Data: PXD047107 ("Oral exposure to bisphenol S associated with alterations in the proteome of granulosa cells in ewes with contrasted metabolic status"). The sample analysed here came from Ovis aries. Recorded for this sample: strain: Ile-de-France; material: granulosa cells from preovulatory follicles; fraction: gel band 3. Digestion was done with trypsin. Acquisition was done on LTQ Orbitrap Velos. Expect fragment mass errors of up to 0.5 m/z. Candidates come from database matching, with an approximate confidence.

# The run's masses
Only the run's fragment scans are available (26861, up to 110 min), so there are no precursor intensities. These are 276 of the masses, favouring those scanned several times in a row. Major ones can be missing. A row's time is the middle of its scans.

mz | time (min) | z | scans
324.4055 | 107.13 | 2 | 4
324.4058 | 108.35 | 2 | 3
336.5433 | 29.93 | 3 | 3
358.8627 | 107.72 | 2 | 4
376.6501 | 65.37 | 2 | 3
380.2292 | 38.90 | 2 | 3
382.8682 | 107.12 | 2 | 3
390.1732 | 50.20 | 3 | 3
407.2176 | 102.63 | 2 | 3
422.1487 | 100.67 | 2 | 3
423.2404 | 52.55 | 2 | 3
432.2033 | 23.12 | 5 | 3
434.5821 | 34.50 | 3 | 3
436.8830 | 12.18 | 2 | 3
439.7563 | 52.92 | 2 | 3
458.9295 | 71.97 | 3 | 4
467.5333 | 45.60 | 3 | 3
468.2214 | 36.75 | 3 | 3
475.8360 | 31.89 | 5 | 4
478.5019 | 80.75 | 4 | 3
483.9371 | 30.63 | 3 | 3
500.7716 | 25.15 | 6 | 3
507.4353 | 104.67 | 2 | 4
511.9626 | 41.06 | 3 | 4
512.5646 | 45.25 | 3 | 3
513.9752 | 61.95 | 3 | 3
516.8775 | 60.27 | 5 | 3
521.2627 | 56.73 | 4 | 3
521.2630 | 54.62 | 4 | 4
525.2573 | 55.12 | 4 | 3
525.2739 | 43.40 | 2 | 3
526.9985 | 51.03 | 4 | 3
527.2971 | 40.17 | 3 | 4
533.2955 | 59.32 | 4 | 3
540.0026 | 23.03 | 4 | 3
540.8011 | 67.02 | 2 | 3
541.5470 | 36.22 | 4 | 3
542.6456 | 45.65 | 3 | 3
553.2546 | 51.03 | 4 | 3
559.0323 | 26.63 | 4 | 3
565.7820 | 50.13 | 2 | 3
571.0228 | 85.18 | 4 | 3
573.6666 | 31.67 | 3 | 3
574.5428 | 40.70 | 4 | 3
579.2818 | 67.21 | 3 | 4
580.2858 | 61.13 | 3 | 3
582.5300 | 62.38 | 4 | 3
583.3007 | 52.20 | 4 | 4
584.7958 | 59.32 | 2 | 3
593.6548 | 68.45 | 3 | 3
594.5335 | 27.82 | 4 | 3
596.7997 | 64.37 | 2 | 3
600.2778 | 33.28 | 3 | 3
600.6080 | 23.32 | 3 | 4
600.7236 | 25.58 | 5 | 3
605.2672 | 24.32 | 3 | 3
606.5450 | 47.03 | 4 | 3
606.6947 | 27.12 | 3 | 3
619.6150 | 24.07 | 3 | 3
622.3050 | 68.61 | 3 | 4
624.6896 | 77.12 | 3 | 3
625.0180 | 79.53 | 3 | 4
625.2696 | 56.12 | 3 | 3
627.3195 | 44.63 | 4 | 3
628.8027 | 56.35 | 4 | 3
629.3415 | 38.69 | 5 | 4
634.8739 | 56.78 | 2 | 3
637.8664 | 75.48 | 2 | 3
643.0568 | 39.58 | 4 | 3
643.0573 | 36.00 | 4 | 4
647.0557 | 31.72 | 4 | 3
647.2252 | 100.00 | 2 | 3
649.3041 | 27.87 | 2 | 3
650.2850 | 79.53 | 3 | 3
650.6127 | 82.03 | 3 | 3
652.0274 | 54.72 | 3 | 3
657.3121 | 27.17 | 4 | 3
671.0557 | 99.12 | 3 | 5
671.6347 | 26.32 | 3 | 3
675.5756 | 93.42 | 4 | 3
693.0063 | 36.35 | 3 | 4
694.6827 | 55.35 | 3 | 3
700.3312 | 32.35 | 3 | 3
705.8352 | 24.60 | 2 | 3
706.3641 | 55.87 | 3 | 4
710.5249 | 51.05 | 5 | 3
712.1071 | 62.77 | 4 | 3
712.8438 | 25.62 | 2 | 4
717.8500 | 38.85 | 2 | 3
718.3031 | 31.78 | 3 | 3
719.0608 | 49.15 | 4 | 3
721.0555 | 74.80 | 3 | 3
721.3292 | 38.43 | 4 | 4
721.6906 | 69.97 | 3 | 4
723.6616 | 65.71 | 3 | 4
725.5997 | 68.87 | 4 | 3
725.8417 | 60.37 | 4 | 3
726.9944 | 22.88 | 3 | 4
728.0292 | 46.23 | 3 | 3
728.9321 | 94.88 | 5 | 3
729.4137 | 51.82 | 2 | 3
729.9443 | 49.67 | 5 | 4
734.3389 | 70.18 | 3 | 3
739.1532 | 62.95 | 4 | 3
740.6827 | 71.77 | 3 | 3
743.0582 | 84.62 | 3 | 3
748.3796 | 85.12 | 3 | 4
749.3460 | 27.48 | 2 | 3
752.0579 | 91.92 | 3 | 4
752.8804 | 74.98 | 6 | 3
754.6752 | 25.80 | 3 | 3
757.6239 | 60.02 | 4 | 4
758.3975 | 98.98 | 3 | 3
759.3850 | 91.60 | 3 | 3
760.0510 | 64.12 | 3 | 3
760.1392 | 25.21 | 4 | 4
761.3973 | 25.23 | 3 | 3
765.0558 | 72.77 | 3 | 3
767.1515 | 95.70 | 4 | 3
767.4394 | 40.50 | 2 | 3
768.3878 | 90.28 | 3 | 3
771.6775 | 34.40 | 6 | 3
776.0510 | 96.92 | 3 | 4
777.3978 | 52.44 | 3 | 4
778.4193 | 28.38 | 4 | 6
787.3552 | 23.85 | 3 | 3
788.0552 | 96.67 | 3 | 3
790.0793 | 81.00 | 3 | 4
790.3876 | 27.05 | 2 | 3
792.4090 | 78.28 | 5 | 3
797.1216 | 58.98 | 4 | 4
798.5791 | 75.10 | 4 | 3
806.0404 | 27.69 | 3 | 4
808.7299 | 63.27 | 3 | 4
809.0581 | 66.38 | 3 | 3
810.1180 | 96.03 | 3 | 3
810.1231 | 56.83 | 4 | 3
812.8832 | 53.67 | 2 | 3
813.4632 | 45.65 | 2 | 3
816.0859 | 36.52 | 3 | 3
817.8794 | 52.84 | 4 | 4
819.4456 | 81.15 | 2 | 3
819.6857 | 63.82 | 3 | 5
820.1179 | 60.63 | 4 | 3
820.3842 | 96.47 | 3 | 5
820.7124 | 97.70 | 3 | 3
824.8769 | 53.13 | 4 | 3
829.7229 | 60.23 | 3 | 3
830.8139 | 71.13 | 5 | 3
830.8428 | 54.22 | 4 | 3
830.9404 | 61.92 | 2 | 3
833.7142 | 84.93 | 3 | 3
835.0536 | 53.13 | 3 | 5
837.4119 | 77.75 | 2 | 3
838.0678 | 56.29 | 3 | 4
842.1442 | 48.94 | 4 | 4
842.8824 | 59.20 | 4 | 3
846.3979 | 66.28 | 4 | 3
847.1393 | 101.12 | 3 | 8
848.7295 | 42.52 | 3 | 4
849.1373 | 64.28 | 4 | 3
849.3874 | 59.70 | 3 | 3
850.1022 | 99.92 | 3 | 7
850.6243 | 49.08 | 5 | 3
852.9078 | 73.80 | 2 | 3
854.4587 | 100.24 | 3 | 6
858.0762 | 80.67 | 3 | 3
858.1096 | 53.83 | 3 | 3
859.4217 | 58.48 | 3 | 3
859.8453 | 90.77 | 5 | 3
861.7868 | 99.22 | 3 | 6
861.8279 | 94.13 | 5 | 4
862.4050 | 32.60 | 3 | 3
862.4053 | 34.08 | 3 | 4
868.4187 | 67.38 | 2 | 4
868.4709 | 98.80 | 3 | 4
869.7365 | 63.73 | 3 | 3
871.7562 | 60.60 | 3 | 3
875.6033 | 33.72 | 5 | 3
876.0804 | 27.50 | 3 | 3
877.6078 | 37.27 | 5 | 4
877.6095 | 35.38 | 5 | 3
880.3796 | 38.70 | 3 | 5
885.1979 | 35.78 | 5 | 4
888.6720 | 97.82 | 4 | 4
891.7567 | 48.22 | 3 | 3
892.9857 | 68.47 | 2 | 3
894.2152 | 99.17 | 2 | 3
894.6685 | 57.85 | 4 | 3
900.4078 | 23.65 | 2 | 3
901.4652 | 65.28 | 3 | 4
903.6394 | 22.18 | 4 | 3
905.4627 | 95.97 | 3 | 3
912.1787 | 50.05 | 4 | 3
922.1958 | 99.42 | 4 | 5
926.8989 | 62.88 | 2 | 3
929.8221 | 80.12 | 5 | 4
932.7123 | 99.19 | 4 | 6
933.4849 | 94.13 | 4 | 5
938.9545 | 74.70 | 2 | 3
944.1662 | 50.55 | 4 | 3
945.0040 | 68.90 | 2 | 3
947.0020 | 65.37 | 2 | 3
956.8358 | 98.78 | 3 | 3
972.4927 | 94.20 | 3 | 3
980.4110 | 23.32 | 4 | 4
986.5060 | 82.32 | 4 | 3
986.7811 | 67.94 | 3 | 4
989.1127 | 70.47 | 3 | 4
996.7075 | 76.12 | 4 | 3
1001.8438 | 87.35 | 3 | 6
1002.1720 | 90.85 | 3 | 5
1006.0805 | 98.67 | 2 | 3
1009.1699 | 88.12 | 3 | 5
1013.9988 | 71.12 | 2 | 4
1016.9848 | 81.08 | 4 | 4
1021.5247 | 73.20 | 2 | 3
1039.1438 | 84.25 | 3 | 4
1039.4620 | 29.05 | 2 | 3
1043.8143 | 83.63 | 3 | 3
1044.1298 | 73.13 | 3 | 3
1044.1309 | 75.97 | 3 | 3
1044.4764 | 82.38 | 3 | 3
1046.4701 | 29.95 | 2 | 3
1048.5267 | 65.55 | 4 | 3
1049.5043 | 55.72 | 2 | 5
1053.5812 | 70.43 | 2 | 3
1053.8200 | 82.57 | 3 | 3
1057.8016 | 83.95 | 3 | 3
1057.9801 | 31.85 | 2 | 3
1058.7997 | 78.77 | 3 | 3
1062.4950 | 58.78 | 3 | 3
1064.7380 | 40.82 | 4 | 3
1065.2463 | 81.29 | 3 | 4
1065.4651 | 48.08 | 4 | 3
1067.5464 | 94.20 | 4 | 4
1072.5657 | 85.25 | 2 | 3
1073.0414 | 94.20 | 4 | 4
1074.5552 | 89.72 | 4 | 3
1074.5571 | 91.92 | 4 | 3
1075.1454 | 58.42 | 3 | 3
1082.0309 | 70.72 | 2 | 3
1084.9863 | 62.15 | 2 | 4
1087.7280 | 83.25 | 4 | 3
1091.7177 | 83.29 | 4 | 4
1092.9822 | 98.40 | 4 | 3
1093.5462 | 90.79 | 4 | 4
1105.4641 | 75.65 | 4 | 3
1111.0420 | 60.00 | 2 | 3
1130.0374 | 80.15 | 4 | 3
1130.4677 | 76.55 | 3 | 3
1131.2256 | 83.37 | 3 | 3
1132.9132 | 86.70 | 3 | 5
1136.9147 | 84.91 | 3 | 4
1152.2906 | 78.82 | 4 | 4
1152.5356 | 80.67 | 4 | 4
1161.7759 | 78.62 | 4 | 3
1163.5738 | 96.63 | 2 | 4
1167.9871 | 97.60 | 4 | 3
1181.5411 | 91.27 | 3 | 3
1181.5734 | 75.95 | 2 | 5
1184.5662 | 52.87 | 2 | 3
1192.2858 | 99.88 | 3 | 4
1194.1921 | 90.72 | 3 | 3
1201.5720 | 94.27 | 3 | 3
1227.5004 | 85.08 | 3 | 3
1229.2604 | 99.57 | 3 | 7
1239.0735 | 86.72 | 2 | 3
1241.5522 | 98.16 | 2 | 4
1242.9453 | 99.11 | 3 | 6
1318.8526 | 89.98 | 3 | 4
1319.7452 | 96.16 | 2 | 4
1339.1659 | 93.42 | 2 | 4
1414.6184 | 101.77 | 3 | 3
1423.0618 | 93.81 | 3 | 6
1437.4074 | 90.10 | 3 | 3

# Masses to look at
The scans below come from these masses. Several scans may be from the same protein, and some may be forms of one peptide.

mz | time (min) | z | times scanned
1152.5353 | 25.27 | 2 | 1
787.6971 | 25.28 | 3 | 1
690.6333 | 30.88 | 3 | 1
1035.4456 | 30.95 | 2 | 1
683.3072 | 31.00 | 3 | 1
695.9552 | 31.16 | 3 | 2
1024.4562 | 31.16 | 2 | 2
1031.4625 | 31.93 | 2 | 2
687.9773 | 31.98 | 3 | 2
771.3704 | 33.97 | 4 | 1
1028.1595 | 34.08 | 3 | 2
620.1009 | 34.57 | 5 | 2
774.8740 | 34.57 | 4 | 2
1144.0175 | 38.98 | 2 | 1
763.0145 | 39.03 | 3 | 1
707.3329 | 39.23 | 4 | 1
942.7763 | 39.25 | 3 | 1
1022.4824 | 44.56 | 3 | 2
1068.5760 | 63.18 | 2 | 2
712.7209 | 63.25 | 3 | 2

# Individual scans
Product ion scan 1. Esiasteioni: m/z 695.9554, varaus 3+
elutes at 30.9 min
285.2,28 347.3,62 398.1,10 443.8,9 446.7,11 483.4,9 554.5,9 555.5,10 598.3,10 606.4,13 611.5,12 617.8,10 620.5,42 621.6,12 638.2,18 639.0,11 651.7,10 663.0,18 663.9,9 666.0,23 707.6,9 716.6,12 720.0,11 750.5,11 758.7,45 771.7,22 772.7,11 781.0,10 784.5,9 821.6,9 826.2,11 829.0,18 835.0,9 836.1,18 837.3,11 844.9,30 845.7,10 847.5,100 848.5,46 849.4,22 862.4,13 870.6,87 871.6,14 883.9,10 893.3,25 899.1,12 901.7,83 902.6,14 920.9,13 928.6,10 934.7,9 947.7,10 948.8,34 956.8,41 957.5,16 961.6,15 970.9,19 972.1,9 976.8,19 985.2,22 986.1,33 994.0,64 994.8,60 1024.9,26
Best candidate: no reliable match

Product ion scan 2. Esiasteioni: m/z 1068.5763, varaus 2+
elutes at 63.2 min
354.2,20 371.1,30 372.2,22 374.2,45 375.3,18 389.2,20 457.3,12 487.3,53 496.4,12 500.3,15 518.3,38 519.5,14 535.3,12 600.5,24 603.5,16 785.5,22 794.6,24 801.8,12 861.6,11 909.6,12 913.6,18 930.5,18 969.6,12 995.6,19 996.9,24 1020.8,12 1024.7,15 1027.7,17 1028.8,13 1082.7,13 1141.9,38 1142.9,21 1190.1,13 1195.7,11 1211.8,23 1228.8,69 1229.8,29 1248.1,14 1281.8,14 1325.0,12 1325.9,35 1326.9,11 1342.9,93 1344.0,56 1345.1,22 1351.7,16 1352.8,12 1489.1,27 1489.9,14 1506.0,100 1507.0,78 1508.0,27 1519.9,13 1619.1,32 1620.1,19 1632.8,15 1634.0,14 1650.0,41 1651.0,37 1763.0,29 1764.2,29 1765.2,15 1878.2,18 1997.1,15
Best candidate: FLQEIYNSNNQK(cam)IINLK (90%)
Ions assigned:
b3-H2O 371.1
y3 374.2
b3 389.2
y4 487.3
b4-H2O 500.3
b4 518.3
b4 M+1 519.5
y5 600.5
a5 603.5
y6 785.5
b6 794.6
y7 913.6
b8 995.6
y8 1027.7
y8 M+1 1028.8
y9 1141.9
y9 M+1 1142.9
a10 1195.7
y10-NH3 1211.8
y10 1228.8
y10 M+1 1229.8
y11-NH3 1325.9
y11-NH3 M+1 1326.9
y11 1342.9
y11 M+1 1344.0
b11 1351.7
b11 M+1 1352.8
y12 1506.0
y12 M+1 1507.0
b12-NH3 1519.9
y13 1619.1
y13 M+1 1620.1
b13-NH3 1632.8
b13-NH3 M+1 1634.0
b13 1650.0
b13 M+1 1651.0
b14 1763.0
b14 M+1 1764.2

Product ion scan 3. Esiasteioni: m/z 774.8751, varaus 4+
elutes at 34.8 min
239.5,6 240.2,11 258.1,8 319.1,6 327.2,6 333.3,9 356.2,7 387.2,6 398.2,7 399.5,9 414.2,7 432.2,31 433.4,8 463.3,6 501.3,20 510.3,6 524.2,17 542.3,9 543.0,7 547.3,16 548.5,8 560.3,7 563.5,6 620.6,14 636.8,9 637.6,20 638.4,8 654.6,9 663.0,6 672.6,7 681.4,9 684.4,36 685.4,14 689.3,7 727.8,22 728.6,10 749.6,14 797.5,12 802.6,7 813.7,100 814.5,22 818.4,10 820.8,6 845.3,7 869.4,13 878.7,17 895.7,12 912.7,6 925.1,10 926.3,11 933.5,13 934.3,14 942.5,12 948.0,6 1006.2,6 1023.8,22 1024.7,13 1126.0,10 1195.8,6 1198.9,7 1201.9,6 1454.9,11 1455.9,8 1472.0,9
Best candidate: QKVGQLEEQC(pam)QEPC(cam)QDTVKIHDVTGR (70%); alternatively none of these (30%)
Ions assigned:
b2-NH3 240.2
y3 333.3
b3 356.2
y7++ 399.5
y4-H2O 414.2
y4 432.2
y4 M+1 433.4
y8++ 463.3
y13+++ 510.3
y14+++ 543.0
y5 547.3
y10++ 563.5
y6 684.4
y6 M+1 685.4
y7 797.5
y14++ 813.7
y22+++ 895.7
b8 912.7
y9 1024.7

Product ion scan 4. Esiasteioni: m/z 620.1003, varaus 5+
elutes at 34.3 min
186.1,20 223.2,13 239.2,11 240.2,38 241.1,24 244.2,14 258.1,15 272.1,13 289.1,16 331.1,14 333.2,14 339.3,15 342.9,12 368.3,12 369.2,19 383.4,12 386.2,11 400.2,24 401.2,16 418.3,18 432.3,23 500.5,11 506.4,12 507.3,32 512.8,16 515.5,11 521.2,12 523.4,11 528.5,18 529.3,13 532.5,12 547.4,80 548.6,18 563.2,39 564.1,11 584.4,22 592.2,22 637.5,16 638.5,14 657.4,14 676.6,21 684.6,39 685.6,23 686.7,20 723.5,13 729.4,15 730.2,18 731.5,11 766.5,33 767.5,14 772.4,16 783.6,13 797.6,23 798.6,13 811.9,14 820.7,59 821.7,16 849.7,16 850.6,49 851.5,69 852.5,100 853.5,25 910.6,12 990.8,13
Best candidate: QKVGQLEEQC(cam)QEPC(pam)QDTVKIHDVTGR (35%); alternatively none of these (65%)
Ions assigned:
y3 333.2
y4 432.3
b5-H2O 523.4
y5 547.4
y5 M+1 548.6
b6-NH3 637.5
y6 684.6
y6 M+1 685.6
y18+++ or b12++ 729.4
b7-NH3 or y19-H2O+++ 766.5
y13++ or y19+++ 772.4
b7 783.6
y7 797.6
y7 M+1 798.6
y14++ 820.7

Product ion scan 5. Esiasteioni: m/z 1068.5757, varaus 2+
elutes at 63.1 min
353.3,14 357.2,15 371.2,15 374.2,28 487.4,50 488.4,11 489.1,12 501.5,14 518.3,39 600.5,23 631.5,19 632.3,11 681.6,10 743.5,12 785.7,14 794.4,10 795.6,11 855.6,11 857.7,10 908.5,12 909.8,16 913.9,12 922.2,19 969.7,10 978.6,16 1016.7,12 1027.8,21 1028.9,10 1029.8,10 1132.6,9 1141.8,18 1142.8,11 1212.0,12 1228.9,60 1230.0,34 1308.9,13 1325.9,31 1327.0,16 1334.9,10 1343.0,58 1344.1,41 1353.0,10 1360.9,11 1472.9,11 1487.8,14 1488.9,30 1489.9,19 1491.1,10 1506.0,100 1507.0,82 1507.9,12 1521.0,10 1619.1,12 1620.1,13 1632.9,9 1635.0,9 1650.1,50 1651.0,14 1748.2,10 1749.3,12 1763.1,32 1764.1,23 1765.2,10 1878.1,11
Same precursor as scan 2 and at about the same time. Recurring here: that scan's y6, y7, y8, y9, y10, y11, y12 and y13.
Best candidate: FLQEIYNSNNQK(cam)IINLK (90%)
Ions assigned:
b3-H2O 371.2
y3 374.2
y4 487.4
y4 M+1 488.4
b4-NH3 501.5
b4 518.3
y5 600.5
b5 631.5
y6 785.7
b6 794.4
b7 908.5
y7 913.9
b8-NH3 978.6
y8 1027.8
y8 M+1 1028.9
y9 1141.8
y9 M+1 1142.8
y10 1228.9
y10 M+1 1230.0
y11-NH3 1325.9
y11-NH3 M+1 1327.0
y11 1343.0
y11 M+1 1344.1
y12-NH3 1488.9
y12-NH3 M+1 1489.9
y12 1506.0
y12 M+1 1507.0
y13 1619.1
y13 M+1 1620.1
b13-NH3 1632.9
b13 1650.1
b13 M+1 1651.0
y14 1748.2
y14 M+1 1749.3
b14 1763.1
b14 M+1 1764.1

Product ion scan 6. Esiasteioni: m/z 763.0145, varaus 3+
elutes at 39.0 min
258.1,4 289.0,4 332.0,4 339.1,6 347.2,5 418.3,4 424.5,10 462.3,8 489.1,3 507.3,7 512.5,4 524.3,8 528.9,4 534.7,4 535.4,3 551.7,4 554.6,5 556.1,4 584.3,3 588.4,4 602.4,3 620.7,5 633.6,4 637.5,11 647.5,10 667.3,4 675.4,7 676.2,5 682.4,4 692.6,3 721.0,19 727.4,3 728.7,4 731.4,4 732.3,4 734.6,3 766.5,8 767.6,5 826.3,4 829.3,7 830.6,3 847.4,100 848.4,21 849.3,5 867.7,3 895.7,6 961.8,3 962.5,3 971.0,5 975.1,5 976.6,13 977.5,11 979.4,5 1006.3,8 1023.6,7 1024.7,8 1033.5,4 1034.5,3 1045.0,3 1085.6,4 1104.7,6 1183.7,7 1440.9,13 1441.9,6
Best candidate: (pyro)-QKVGQLEEQC(cam)QEPC(cam)QDTVK (99%)
Ions assigned:
y3 347.2
y7++ 424.5
y4 462.3
b5-NH3 507.3
b9++ 512.5
b5 524.3
b6 637.5
b11-H2O++ 647.5
b12++ 721.0
b7 766.5
b7 M+1 767.6
y7 847.4
y7 M+1 848.4
b8 895.7
b16++ 971.0
y16++ 975.1
y8 976.6
y8 M+1 977.5
b9 1023.6
y17++ 1024.7
y9 1104.7
b10 1183.7
b12 1440.9
b12 M+1 1441.9

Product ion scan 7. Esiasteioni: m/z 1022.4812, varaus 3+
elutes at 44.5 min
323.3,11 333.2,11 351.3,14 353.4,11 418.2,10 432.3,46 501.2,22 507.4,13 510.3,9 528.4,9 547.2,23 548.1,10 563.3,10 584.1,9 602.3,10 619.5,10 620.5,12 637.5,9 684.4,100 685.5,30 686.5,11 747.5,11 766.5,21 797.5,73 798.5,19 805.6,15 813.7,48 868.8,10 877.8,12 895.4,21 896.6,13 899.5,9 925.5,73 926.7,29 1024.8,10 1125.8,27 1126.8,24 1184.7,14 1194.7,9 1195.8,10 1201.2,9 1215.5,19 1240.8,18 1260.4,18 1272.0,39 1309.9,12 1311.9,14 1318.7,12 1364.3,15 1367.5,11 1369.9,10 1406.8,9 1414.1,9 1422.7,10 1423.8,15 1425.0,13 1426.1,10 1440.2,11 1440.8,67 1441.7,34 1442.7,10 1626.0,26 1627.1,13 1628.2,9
Relative to scan 6, the neutral mass is about 778.40 Da heavier. Shared peaks include scan 6's b6, b7, b8 and b12. Shifted by that mass, divided by the ion's charge: that scan's y3 to 1125.8 (y10 here), y4 to 1240.8 (y11 here), y7 to 1626.0 (y14 here), y7++ to 813.7 (y14++ here), y16++ to 1364.3 (y23++ here).
Best candidate: (pyro)-QKVGQLEEQC(cam)QEPC(cam)QDTVKIHDVTGR (99%)
Ions assigned:
y3 333.2
y4 432.3
b5-NH3 507.4
y5 547.2
y5 M+1 548.1
b6-H2O 619.5
b6-NH3 620.5
b6 637.5
y6 684.4
y6 M+1 685.5
b7 766.5
y7 797.5
y7 M+1 798.5
y14++ 813.7
b8 895.4
b8 M+1 896.6
y8 925.5
y8 M+1 926.7
y9 1024.8
y10 1125.8
y10 M+1 1126.8
y20++ 1215.5
y11 1240.8
b21++ 1260.4
y21++ 1272.0
b11 1311.9
y23++ 1364.3
b23++ 1367.5
y24++ 1414.1
b12-H2O 1422.7
b12 1440.8
b12 M+1 1441.7
y14 1626.0
y14 M+1 1627.1

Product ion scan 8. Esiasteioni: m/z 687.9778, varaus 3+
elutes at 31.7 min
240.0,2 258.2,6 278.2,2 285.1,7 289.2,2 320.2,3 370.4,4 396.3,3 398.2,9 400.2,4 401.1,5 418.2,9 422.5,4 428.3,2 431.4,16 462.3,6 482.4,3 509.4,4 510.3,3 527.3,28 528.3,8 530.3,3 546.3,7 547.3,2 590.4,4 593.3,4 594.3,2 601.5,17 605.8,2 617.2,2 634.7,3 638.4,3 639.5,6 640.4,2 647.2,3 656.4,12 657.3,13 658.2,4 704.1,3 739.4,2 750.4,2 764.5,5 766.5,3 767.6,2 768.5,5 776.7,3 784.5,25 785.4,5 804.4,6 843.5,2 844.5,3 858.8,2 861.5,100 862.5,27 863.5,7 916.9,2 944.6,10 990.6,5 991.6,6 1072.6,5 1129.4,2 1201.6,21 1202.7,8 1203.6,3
Best candidate: VGQLEEQC(cam)QEPC(pam)QDTVK (90%)
Ions assigned:
b3 285.1
b4 398.2
y7++ 431.4
y4 462.3
b5-H2O 509.4
b5 527.3
b5 M+1 528.3
y5 590.4
b10++ 601.5
b6-H2O 638.4
b6 656.4
y11++ 704.1
y6 764.5
b7-H2O 766.5
y12++ 768.5
b7 784.5
b7 M+1 785.4
y7-NH3 844.5
y7 861.5
y7 M+1 862.5
b8 or y15-H2O++ 944.6
y8 990.6
b9 1072.6
b10 1201.6
b10 M+1 1202.7

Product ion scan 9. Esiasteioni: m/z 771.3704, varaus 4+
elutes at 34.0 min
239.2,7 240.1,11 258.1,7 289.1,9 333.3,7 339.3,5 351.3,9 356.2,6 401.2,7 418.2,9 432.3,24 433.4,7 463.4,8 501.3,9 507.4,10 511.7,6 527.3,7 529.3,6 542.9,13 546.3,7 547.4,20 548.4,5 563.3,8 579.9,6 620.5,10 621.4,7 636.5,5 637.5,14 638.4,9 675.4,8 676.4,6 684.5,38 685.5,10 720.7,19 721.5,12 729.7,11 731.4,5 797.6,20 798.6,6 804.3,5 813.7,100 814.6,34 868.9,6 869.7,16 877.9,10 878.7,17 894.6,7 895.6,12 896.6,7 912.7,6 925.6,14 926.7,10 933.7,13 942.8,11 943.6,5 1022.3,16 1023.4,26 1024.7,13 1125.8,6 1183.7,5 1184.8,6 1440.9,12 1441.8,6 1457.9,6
Relative to scan 7, the neutral mass is about 17.03 Da heavier. The peaks in common include that scan's y4, y5, y6, y7, y8, y9, y10 and y14++. Shifted by that mass: scan 7's b8 to 912.7.
Best candidate: QKVGQLEEQC(cam)QEPC(cam)QDTVKIHDVTGR (99%)
Ions assigned:
b2-H2O 239.2
y3 333.3
b3-NH3 339.3
b3 356.2
y4 432.3
y4 M+1 433.4
y8++ 463.4
y5-H2O 529.3
y14+++ 542.9
y5 547.4
y5 M+1 548.4
b6-H2O 636.5
b6-NH3 637.5
y6 684.5
y6 M+1 685.5
b12++ 729.7
y7 797.6
y7 M+1 798.6
y14++ 813.7
y15++ 877.9
b8-H2O 894.6
b8-NH3 895.6
b8-NH3 M+1 896.6
b8 912.7
y8 925.6
y8 M+1 926.7
y17++ 1022.3
y9 1024.7
y10 1125.8
b10-NH3 1183.7

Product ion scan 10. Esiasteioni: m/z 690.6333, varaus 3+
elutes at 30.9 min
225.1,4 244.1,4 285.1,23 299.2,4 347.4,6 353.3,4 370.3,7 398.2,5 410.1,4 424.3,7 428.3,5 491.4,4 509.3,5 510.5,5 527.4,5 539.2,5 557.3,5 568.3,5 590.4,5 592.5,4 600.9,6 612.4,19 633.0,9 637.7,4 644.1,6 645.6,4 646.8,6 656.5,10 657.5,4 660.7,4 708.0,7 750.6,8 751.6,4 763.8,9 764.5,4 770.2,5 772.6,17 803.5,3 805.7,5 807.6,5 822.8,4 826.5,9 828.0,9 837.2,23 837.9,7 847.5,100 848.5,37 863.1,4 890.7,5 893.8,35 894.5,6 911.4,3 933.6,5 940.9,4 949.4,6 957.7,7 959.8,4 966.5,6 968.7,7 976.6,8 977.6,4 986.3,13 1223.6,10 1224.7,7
Against scan 8, the neutral mass is about 7.97 Da heavier. The peaks in common include scan 8's b3, b4, b5, b6 and y5. Shifted by that mass, divided by the ion's charge: scan 8's y11++ to 708.0, y12++ to 772.6.
Best candidate: VGQLEEQC(cam)QEPC(cam)QDTVK + a sodium ion in place of a proton (+21.982 Da) (site open) (90%)
Ions assigned:
b3 285.1
y3 347.4
b4 398.2
b5 527.4
y5 590.4
b10++ 612.4
b6 656.5
b6 M+1 657.5
y11++ 708.0
y6 750.6
y6 M+1 751.6
y12++ 772.6
y13-H2O++ 828.0
y13++ 837.2
y7 847.5
y7 M+1 848.5
y14++ 893.8
y15++ 957.7
y16++ 986.3
b10 1223.6
b10 M+1 1224.7

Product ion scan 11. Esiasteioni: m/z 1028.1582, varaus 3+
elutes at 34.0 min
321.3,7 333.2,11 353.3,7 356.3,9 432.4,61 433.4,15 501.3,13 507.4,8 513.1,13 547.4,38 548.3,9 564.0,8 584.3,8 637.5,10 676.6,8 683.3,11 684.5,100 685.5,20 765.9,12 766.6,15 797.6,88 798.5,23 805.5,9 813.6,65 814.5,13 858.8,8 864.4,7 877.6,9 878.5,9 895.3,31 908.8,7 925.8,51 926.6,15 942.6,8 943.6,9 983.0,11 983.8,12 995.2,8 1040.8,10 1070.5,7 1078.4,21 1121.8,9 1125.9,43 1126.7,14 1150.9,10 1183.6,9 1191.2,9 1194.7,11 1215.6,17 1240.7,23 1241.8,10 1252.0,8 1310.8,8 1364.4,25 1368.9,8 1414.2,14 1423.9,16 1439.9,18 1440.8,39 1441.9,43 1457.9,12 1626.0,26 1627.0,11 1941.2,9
The same neutral mass as scan 9, in a different charge state and at about the same time. The peaks in common include scan 9's y3, y4, y5, y6, y7, y8, y10 and y14++.
Best candidate: QKVGQLEEQC(cam)QEPC(cam)QDTVKIHDVTGR (99%)
Ions assigned:
y3 333.2
b3 356.3
y4 432.4
y4 M+1 433.4
y9++ 513.1
y5 547.4
y5 M+1 548.3
b6-NH3 637.5
y6 684.5
y6 M+1 685.5
b7-NH3 766.6
y7 797.6
y7 M+1 798.5
y14++ 813.6
y8-NH3 908.8
y8 925.8
y8 M+1 926.6
b9 1040.8
b18-H2O++ 1070.5
y10 1125.9
y10 M+1 1126.7
y19++ 1150.9
b10-NH3 1183.6
b20-H2O++ 1191.2
y11 1240.7
y11 M+1 1241.8
b11-H2O 1310.8
y23++ 1364.4
y12 1368.9
b12-H2O 1439.9
b12-NH3 1440.8
b12-NH3 M+1 1441.9
b12 1457.9
y14 1626.0
y14 M+1 1627.0

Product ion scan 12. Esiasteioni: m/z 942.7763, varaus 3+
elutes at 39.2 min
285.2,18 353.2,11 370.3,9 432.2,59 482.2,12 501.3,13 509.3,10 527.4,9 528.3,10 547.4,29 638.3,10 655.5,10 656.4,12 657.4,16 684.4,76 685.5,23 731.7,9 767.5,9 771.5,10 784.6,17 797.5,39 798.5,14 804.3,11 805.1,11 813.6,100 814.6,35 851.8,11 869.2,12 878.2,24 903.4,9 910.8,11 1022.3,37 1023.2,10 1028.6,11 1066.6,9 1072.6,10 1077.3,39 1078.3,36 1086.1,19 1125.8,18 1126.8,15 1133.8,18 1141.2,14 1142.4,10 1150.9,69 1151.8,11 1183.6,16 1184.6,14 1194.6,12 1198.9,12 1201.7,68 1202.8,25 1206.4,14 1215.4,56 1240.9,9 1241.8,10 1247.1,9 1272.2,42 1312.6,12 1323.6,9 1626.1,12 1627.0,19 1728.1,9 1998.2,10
Compared with scan 9, this peptide measures about 256.15 Da lighter. Recurring here: that scan's y4, y5, y6, y7, y10, y14++, y15++ and y17++. Moved by the same mass: scan 9's b8 to 656.4 (b6 here).
Best candidate: VGQLEEQC(cam)QEPC(cam)QDTVKIHDVTGR (99%)
Ions assigned:
b3 285.2
a4 370.3
y4 432.2
b5-H2O 509.3
b5 527.4
y5 547.4
b6-H2O 638.3
b6 656.4
y6 684.4
y6 M+1 685.5
b7-NH3 or y19+++ 767.5
b7 784.6
y7 797.5
y7 M+1 798.5
y14++ 813.6
b14++ 851.8
y15-H2O++ 869.2
y15++ 878.2
y17++ 1022.3
b9 1072.6
y18-H2O++ 1077.3
y18++ 1086.1
y10 1125.8
y10 M+1 1126.8
y19++ 1150.9
b10-H2O 1183.6
b10 1201.7
b10 M+1 1202.8
y20++ 1215.4
y11 1240.9
y14 1626.1

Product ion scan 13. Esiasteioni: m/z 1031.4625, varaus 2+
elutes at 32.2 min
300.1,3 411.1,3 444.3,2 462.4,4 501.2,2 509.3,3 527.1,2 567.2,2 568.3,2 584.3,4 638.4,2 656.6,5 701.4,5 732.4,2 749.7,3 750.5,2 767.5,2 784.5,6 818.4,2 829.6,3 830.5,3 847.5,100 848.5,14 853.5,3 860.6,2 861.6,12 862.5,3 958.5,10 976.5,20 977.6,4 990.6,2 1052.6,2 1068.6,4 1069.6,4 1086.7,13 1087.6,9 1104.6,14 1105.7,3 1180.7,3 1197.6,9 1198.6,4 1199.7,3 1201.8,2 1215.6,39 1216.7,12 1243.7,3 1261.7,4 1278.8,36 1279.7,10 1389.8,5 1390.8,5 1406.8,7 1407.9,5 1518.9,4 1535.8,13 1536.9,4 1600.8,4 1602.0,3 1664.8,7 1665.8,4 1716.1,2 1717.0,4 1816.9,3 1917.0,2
Same neutral mass as scan 8, in a different charge state and at about the same time. A modification may sit on another residue here, which would move the fragments between the two sites. The peaks in common include scan 8's b6, b7 and y4.
Best candidate: VGQLEEQC(pam)QEPC(cam)QDTVK (90%)
Ions assigned:
y4 462.4
b5-H2O 509.3
b6-H2O 638.4
b6 656.6
y6-H2O 732.4
y6 750.5
b7-NH3 767.5
b7 784.5
y7-H2O 829.6
y7 847.5
y7 M+1 848.5
b8 958.5
y8 976.5
y8 M+1 977.6
b9-H2O 1068.6
b9-NH3 1069.6
b9 1086.7
y9 1104.6
y9 M+1 1105.7
b10-H2O 1197.6
b10 1215.6
b10 M+1 1216.7
y10-NH3 1261.7
y10 1278.8
y10 M+1 1279.7
y11 1406.8
y11 M+1 1407.9
y12 1535.8
y12 M+1 1536.9
b13 1600.8
b13 M+1 1602.0
y13 1664.8
y13 M+1 1665.8
b15 1816.9

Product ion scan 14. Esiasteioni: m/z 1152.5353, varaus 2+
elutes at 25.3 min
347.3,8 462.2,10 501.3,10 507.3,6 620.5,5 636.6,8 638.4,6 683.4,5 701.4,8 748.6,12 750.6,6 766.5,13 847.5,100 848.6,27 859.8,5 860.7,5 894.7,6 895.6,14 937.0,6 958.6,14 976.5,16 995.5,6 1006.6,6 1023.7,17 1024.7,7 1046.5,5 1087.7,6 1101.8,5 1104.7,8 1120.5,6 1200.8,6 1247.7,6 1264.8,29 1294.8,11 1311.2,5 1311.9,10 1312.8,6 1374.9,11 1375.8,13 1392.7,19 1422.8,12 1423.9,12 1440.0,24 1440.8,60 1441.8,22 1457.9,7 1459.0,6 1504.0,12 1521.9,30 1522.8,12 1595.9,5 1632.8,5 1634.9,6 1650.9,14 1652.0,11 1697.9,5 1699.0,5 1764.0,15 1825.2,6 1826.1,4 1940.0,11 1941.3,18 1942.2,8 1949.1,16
Against scan 6, the neutral mass is about 17.03 Da heavier. The peaks in common include scan 6's y3, y4, y7, y8 and y9. Shifted by that mass: scan 6's b10 to 1200.8, b12 to 1457.9.
Best candidate: QKVGQLEEQC(cam)QEPC(cam)QDTVK (99%)
Ions assigned:
y3 347.3
y4 462.2
b6-H2O 636.6
y6 750.6
b7-NH3 766.5
y7 847.5
y7 M+1 848.6
b8-H2O 894.7
b8-NH3 895.6
y8-H2O 958.6
y8 976.5
b9-NH3 1023.7
y9-NH3 1087.7
y9 1104.7
b10 1200.8
y10-NH3 1247.7
y10 1264.8
b11-NH3 1311.9
b11-NH3 M+1 1312.8
y11-H2O 1374.9
y11-NH3 1375.8
y11 1392.7
b12-H2O 1440.0
b12-NH3 1440.8
b12-NH3 M+1 1441.8
b12 1457.9
b12 M+1 1459.0
y12 1521.9
y12 M+1 1522.8
y13-H2O 1632.8
y13 1650.9
y13 M+1 1652.0
b14-NH3 1697.9
b14-NH3 M+1 1699.0
y14 1764.0
b15-H2O 1825.2
b16-H2O 1940.0
y16 1949.1

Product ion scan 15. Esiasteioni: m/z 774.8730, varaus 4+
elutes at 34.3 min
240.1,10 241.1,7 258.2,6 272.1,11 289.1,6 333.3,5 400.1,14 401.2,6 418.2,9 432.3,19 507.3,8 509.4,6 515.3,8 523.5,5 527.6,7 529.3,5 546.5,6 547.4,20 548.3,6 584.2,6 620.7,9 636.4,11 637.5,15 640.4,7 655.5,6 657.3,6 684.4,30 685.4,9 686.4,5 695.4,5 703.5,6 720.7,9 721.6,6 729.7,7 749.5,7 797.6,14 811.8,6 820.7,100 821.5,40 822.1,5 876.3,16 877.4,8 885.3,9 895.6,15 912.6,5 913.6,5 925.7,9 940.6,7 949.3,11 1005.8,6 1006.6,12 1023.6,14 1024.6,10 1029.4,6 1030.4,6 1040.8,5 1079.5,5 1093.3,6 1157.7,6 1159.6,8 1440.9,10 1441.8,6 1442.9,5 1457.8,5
Relative to scan 11, this peptide measures about 14.01 Da heavier. Shared peaks include that scan's b9, b12, y3, y4, y5, y6, y7 and y8. Shifted by that mass, divided by the ion's charge: scan 11's y14++ to 820.7, y19++ to 1157.7.
Best candidate: QKVGQLEEQC(cam)QEPC(pam)QDTVKIHDVTGR (70%); alternatively none of these (30%)
Ions assigned:
b2-NH3 240.1
y3 333.3
y4 432.3
y13+++ 515.3
b5-H2O 523.5
y5-H2O 529.3
y5 547.4
y5 M+1 548.3
b6-H2O 636.4
b6-NH3 637.5
y6 684.4
y6 M+1 685.4
y7 797.6
y14++ 820.7
y15-H2O++ 876.3
y15++ 885.3
b8-NH3 or y22+++ 895.6
b8 912.6
y8 925.7
y16++ 949.3
y9-H2O 1006.6
b9-NH3 1023.6
y17++ 1029.4
b9 1040.8
y18++ 1093.3
y19++ 1157.7
b12 1457.8

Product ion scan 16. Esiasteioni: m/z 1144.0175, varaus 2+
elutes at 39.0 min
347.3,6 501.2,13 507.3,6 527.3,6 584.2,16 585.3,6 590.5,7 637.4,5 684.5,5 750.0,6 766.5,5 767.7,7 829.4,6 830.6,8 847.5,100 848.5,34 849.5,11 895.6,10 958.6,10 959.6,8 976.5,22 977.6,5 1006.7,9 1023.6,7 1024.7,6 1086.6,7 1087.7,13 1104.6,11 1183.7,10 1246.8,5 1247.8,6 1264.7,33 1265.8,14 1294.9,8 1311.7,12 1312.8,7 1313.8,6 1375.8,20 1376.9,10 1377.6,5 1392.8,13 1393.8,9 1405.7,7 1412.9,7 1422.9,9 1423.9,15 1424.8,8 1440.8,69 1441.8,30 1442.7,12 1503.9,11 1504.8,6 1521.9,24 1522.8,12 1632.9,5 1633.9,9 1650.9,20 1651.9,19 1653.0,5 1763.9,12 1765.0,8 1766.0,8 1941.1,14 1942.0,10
The same neutral mass as scan 6, at another charge and at about the same time. Recurring here: that scan's b8, b9, b10, b12, y3, y7, y8 and y9.
Best candidate: (pyro)-QKVGQLEEQC(cam)QEPC(cam)QDTVK (99%)
Ions assigned:
y3 347.3
b5-NH3 507.3
y5 590.5
b6 637.4
b7 766.5
y7-NH3 830.6
y7 847.5
y7 M+1 848.5
b8 895.6
y8-H2O 958.6
y8 976.5
y8 M+1 977.6
b9-NH3 1006.7
b9 1023.6
y9-H2O 1086.6
y9-NH3 1087.7
y9 1104.6
b10 1183.7
y10-H2O 1246.8
y10-NH3 1247.8
y10 1264.7
y10 M+1 1265.8
b11 1311.7
b11 M+1 1312.8
y11 1392.8
y11 M+1 1393.8
a12 1412.9
b12-H2O 1422.9
b12 1440.8
b12 M+1 1441.8
y12 1521.9
y12 M+1 1522.8
y13-H2O 1632.9
y13 1650.9
y13 M+1 1651.9
y14 1763.9
y14 M+1 1765.0
b16 1941.1
b16 M+1 1942.0

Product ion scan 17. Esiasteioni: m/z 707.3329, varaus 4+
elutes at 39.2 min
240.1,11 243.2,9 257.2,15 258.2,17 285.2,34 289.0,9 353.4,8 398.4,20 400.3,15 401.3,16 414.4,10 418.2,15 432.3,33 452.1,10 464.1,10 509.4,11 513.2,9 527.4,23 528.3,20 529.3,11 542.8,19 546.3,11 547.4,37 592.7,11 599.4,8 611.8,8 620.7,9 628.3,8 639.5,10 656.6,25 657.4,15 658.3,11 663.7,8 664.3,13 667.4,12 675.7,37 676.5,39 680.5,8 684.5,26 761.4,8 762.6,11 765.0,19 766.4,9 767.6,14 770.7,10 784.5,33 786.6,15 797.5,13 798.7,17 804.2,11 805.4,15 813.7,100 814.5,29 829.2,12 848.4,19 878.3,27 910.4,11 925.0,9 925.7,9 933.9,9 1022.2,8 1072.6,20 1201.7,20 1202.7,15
Same neutral mass as scan 12, in a different charge state and at about the same time. The peaks in common include scan 12's b10, y4, y5, y6, y7, y14++, y15++ and y17++.
Best candidate: VGQLEEQC(cam)QEPC(cam)QDTVKIHDVTGR (99%)
Ions assigned:
a3 257.2
b3 285.2
b4 398.4
y4 432.3
b5-H2O 509.4
b5 527.4
y5 547.4
b6 656.6
y6-NH3 667.4
y6 684.5
y13++ 765.0
b7 784.5
y7 797.5
y14++ 813.7
y15++ 878.3
y8 925.7
y17++ 1022.2
b10 1201.7
b10 M+1 1202.7

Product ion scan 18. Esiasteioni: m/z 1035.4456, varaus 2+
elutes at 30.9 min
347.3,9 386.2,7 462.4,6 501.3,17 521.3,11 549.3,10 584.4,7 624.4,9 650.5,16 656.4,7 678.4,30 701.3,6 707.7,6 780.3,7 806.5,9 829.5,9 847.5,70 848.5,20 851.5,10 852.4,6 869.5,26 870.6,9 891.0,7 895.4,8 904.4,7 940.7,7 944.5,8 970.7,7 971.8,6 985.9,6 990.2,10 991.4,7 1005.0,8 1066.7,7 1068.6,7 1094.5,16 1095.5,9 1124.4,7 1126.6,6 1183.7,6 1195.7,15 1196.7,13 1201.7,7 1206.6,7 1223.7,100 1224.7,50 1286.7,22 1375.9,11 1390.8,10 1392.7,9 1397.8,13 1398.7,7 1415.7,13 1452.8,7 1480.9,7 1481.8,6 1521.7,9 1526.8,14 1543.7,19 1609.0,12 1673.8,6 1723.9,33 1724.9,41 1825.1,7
Same neutral mass as scan 10, at another charge and at about the same time. Recurring here: scan 10's b6, b10, y3 and y7.
Best candidate: VGQLEEQC(cam)QEPC(cam)QDTVK with a sodium ion in place of a proton (+21.982 Da) (unlocalised) (90%)
Ions assigned:
y3 347.3
y4 462.4
b6 656.4
y7-H2O 829.5
y7 847.5
y7 M+1 848.5
b8 944.5
y9 1126.6
a10 1195.7
b10-NH3 1206.6
b10 1223.7
b10 M+1 1224.7
y10 1286.7
y11-NH3 1397.8
y11-NH3 M+1 1398.7
a12 1452.8
b12 1480.9
b12 M+1 1481.8
y12-NH3 1526.8
y12 1543.7
b13 1609.0
b14 1723.9
b14 M+1 1724.9
b15 1825.1

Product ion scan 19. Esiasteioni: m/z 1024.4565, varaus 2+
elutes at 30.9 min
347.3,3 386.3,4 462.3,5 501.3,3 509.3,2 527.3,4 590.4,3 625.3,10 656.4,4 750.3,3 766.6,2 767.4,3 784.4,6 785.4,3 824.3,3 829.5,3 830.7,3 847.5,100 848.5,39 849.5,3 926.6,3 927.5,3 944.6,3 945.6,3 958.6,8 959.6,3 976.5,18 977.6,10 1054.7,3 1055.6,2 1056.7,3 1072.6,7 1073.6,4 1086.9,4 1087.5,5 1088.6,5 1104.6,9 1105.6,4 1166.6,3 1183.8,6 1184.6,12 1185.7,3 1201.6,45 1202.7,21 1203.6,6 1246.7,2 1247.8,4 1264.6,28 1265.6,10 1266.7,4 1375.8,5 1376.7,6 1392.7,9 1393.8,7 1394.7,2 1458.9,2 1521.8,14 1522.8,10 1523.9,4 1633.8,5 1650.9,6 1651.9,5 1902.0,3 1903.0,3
Compared with scan 13, the neutral mass is about 14.01 Da lighter. Shared peaks include scan 13's b6, b7, y4, y6, y7, y8 and y9. Moved by the same mass: scan 13's b8 to 944.6, b9 to 1072.6, b10 to 1201.6, y10 to 1264.6, y11 to 1392.7.
Best candidate: VGQLEEQC(cam)QEPC(cam)QDTVK (99%)
Ions assigned:
y3 347.3
y4 462.3
b5-H2O 509.3
b5 527.3
y5 590.4
b6 656.4
y6 750.3
b7-H2O 766.6
b7-NH3 767.4
b7 784.4
b7 M+1 785.4
y7-H2O 829.5
y7 847.5
y7 M+1 848.5
b8-H2O 926.6
b8-NH3 927.5
b8 944.6
y8-H2O 958.6
y8 976.5
y8 M+1 977.6
b9-H2O 1054.7
b9 1072.6
b9 M+1 1073.6
y9-NH3 1087.5
y9 1104.6
y9 M+1 1105.6
b10-NH3 1184.6
b10-NH3 M+1 1185.7
b10 1201.6
b10 M+1 1202.7
y10-H2O 1246.7
y10 1264.6
y10 M+1 1265.6
y11 1392.7
y11 M+1 1393.8
y12 1521.8
y12 M+1 1522.8
y13-NH3 1633.8
b16 1902.0
b16 M+1 1903.0

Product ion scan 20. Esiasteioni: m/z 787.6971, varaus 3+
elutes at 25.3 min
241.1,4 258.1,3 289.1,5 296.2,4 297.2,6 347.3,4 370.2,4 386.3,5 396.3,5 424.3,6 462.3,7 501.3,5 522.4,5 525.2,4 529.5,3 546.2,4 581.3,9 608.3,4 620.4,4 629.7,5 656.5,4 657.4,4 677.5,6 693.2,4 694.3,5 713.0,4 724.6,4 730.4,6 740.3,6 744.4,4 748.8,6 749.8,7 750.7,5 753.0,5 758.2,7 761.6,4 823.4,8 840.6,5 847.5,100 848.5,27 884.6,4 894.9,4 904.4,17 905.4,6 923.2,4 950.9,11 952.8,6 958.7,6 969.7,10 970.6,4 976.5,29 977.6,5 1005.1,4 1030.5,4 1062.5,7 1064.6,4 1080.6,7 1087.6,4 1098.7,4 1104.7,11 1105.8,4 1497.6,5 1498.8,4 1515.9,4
Best candidate: QK(cam)VGQLEEQC(cam)QEPC(cam)QDTVK (30%); alternatively (cam)-QKVGQLEEQC(cam)QEPC(cam)QDTVK (10%); alternatively none of these (60%)
Same sequence; the site is what is uncertain.
Ions assigned, assuming the first:
y3 347.3
y4 462.3
b5-NH3 581.3
b12++ 758.2
y12++ 761.6
b7 840.6
y7 847.5
y7 M+1 848.5
b15++ 950.9
b8 969.7
b8 M+1 970.6
y8 976.5
y8 M+1 977.6
b9-NH3 1080.6
y9-NH3 1087.6
y9 1104.7
y9 M+1 1105.8

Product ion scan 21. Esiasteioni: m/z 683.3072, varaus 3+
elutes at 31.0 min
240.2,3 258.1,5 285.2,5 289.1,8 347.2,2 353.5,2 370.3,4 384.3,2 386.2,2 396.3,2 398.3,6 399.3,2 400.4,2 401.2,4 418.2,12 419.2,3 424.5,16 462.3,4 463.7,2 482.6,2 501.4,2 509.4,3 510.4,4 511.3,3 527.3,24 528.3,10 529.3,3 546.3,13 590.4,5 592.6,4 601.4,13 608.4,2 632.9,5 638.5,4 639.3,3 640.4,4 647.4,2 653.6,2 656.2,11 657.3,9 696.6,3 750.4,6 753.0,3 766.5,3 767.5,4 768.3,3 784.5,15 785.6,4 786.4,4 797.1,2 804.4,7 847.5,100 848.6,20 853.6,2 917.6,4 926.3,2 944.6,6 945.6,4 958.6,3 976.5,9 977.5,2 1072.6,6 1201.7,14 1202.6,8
The same neutral mass as scan 19, at another charge and at about the same time. Shared peaks include that scan's b9, b10, y3, y4, y5, y6, y7 and y8.
Best candidate: VGQLEEQC(cam)QEPC(cam)QDTVK (99%)
Ions assigned:
b3 285.2
y3 347.2
a4 370.3
b4 398.3
b4 M+1 399.3
y7++ 424.5
y4 462.3
b5-H2O 509.4
b5-NH3 510.4
b5 527.3
b5 M+1 528.3
y5 590.4
b10++ 601.4
y10++ 632.9
b6-H2O 638.5
y6 750.4
b7-H2O 766.5
b7 784.5
b7 M+1 785.6
y7 847.5
y7 M+1 848.6
b8 944.6
b8 M+1 945.6
y8 976.5
y8 M+1 977.5
b9 1072.6
b10 1201.7
b10 M+1 1202.6

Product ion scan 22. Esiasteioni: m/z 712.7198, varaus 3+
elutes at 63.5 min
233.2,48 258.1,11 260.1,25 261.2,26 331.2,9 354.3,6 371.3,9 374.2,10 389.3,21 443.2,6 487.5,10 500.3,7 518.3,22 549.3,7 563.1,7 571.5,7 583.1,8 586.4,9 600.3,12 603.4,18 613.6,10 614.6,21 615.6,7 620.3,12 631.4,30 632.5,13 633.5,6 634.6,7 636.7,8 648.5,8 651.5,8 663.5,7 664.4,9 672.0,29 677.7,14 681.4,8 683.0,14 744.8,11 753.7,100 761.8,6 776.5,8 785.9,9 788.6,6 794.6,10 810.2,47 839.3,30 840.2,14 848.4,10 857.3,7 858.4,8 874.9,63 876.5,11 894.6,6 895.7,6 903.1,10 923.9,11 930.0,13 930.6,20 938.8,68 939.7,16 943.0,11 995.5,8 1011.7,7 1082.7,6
Same neutral mass as scan 2, at another charge and at about the same time. The peaks in common include that scan's b3, b4, y3, y4 and y5.
Best candidate: FLQEIYNSNNQK(cam)IINLK (85%); alternatively none of these (15%)
Ions assigned:
a2 233.2
y2 260.1
b2 261.2
b3-H2O 371.3
y3 374.2
b3 389.3
y4 487.5
b4-H2O 500.3
b4 518.3
y9++ 571.5
y5 600.3
b10-H2O++ or a5 603.4
b5 631.4
b5 M+1 632.5
y11++ 672.0
y12++ 753.7
b6-H2O 776.5
y13++ 810.2
y14++ 874.9
y7-H2O 895.7
y15++ 938.8
b8 or b16++ 995.5

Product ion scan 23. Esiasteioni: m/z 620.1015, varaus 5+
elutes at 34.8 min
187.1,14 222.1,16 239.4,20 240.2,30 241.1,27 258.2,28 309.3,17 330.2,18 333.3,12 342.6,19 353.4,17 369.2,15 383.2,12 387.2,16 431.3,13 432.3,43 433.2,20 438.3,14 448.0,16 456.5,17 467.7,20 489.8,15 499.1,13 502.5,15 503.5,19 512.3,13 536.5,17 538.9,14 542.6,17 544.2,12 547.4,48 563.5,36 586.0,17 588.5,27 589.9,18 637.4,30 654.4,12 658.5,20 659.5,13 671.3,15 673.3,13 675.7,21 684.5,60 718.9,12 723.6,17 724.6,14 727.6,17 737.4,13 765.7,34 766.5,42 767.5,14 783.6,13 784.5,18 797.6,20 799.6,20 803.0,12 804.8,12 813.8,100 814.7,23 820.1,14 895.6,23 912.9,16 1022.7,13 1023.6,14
Against scan 11, the neutral mass is about 14.02 Da heavier. Recurring here: scan 11's y3, y4, y5, y6, y7 and y14++.
Best candidate: QKVGQLEEQC(pam)QEPC(cam)QDTVKIHDVTGR (70%); alternatively none of these (30%)
Ions assigned:
b2-NH3 240.2
y3 333.3
y4 432.3
y5 547.4
y10++ 563.5
b6 654.4
y6 684.5
b7 783.6
y7 797.6
y14++ 813.8
b8-NH3 or y22+++ 895.6
b9-H2O 1022.7
b9-NH3 1023.6

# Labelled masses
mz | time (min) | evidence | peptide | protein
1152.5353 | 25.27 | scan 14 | QKVGQLEEQC(cam)QEPC(cam)QDTVK | FGG
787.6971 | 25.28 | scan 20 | QK(cam)VGQLEEQC(cam)QEPC(cam)QDTVK (only a guess) | FGG, if the peptide is right
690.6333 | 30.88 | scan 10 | VGQLEEQC(cam)QEPC(cam)QDTVK with a sodium ion in place of a proton (+21.982 Da) (unlocalised) | FGG
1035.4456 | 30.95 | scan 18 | VGQLEEQC(cam)QEPC(cam)QDTVK + a sodium ion in place of a proton (+21.982 Da) (site open) | FGG
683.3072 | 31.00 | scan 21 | VGQLEEQC(cam)QEPC(cam)QDTVK | FGG
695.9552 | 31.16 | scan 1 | unlabelled | -
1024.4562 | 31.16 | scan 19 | VGQLEEQC(cam)QEPC(cam)QDTVK | FGG
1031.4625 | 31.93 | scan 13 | VGQLEEQC(pam)QEPC(cam)QDTVK | FGG
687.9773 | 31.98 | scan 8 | VGQLEEQC(cam)QEPC(pam)QDTVK | FGG
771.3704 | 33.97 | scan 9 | QKVGQLEEQC(cam)QEPC(cam)QDTVKIHDVTGR | FGG
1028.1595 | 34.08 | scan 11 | QKVGQLEEQC(cam)QEPC(cam)QDTVKIHDVTGR | FGG
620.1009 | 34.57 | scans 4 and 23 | QKVGQLEEQC(pam)QEPC(cam)QDTVKIHDVTGR (uncertain) | FGG, if the peptide is right
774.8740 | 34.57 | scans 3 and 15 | QKVGQLEEQC(pam)QEPC(cam)QDTVKIHDVTGR (uncertain) | FGG, if the peptide is right
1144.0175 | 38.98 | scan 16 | (pyro)-QKVGQLEEQC(cam)QEPC(cam)QDTVK | FGG
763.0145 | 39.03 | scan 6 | (pyro)-QKVGQLEEQC(cam)QEPC(cam)QDTVK | FGG
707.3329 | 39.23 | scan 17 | VGQLEEQC(cam)QEPC(cam)QDTVKIHDVTGR | FGG
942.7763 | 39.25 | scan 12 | VGQLEEQC(cam)QEPC(cam)QDTVKIHDVTGR | FGG
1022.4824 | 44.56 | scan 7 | (pyro)-QKVGQLEEQC(cam)QEPC(cam)QDTVKIHDVTGR | FGG
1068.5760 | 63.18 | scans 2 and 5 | FLQEIYNSNNQK(cam)IINLK | FGG
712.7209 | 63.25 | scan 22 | FLQEIYNSNNQK(cam)IINLK | FGG

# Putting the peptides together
- Scans 2, 5, 6, 7, 8, 9, 10, 11, 12, 13, 14, 16, 17, 18, 19, 21 and 22: 5 peptides of Fibrinogen gamma chain (FGG, A0AC11BYL8). These scans cover residues 133-175 of its 434 residues. Scans 3, 4, 15, 20 and 23 may belong here too.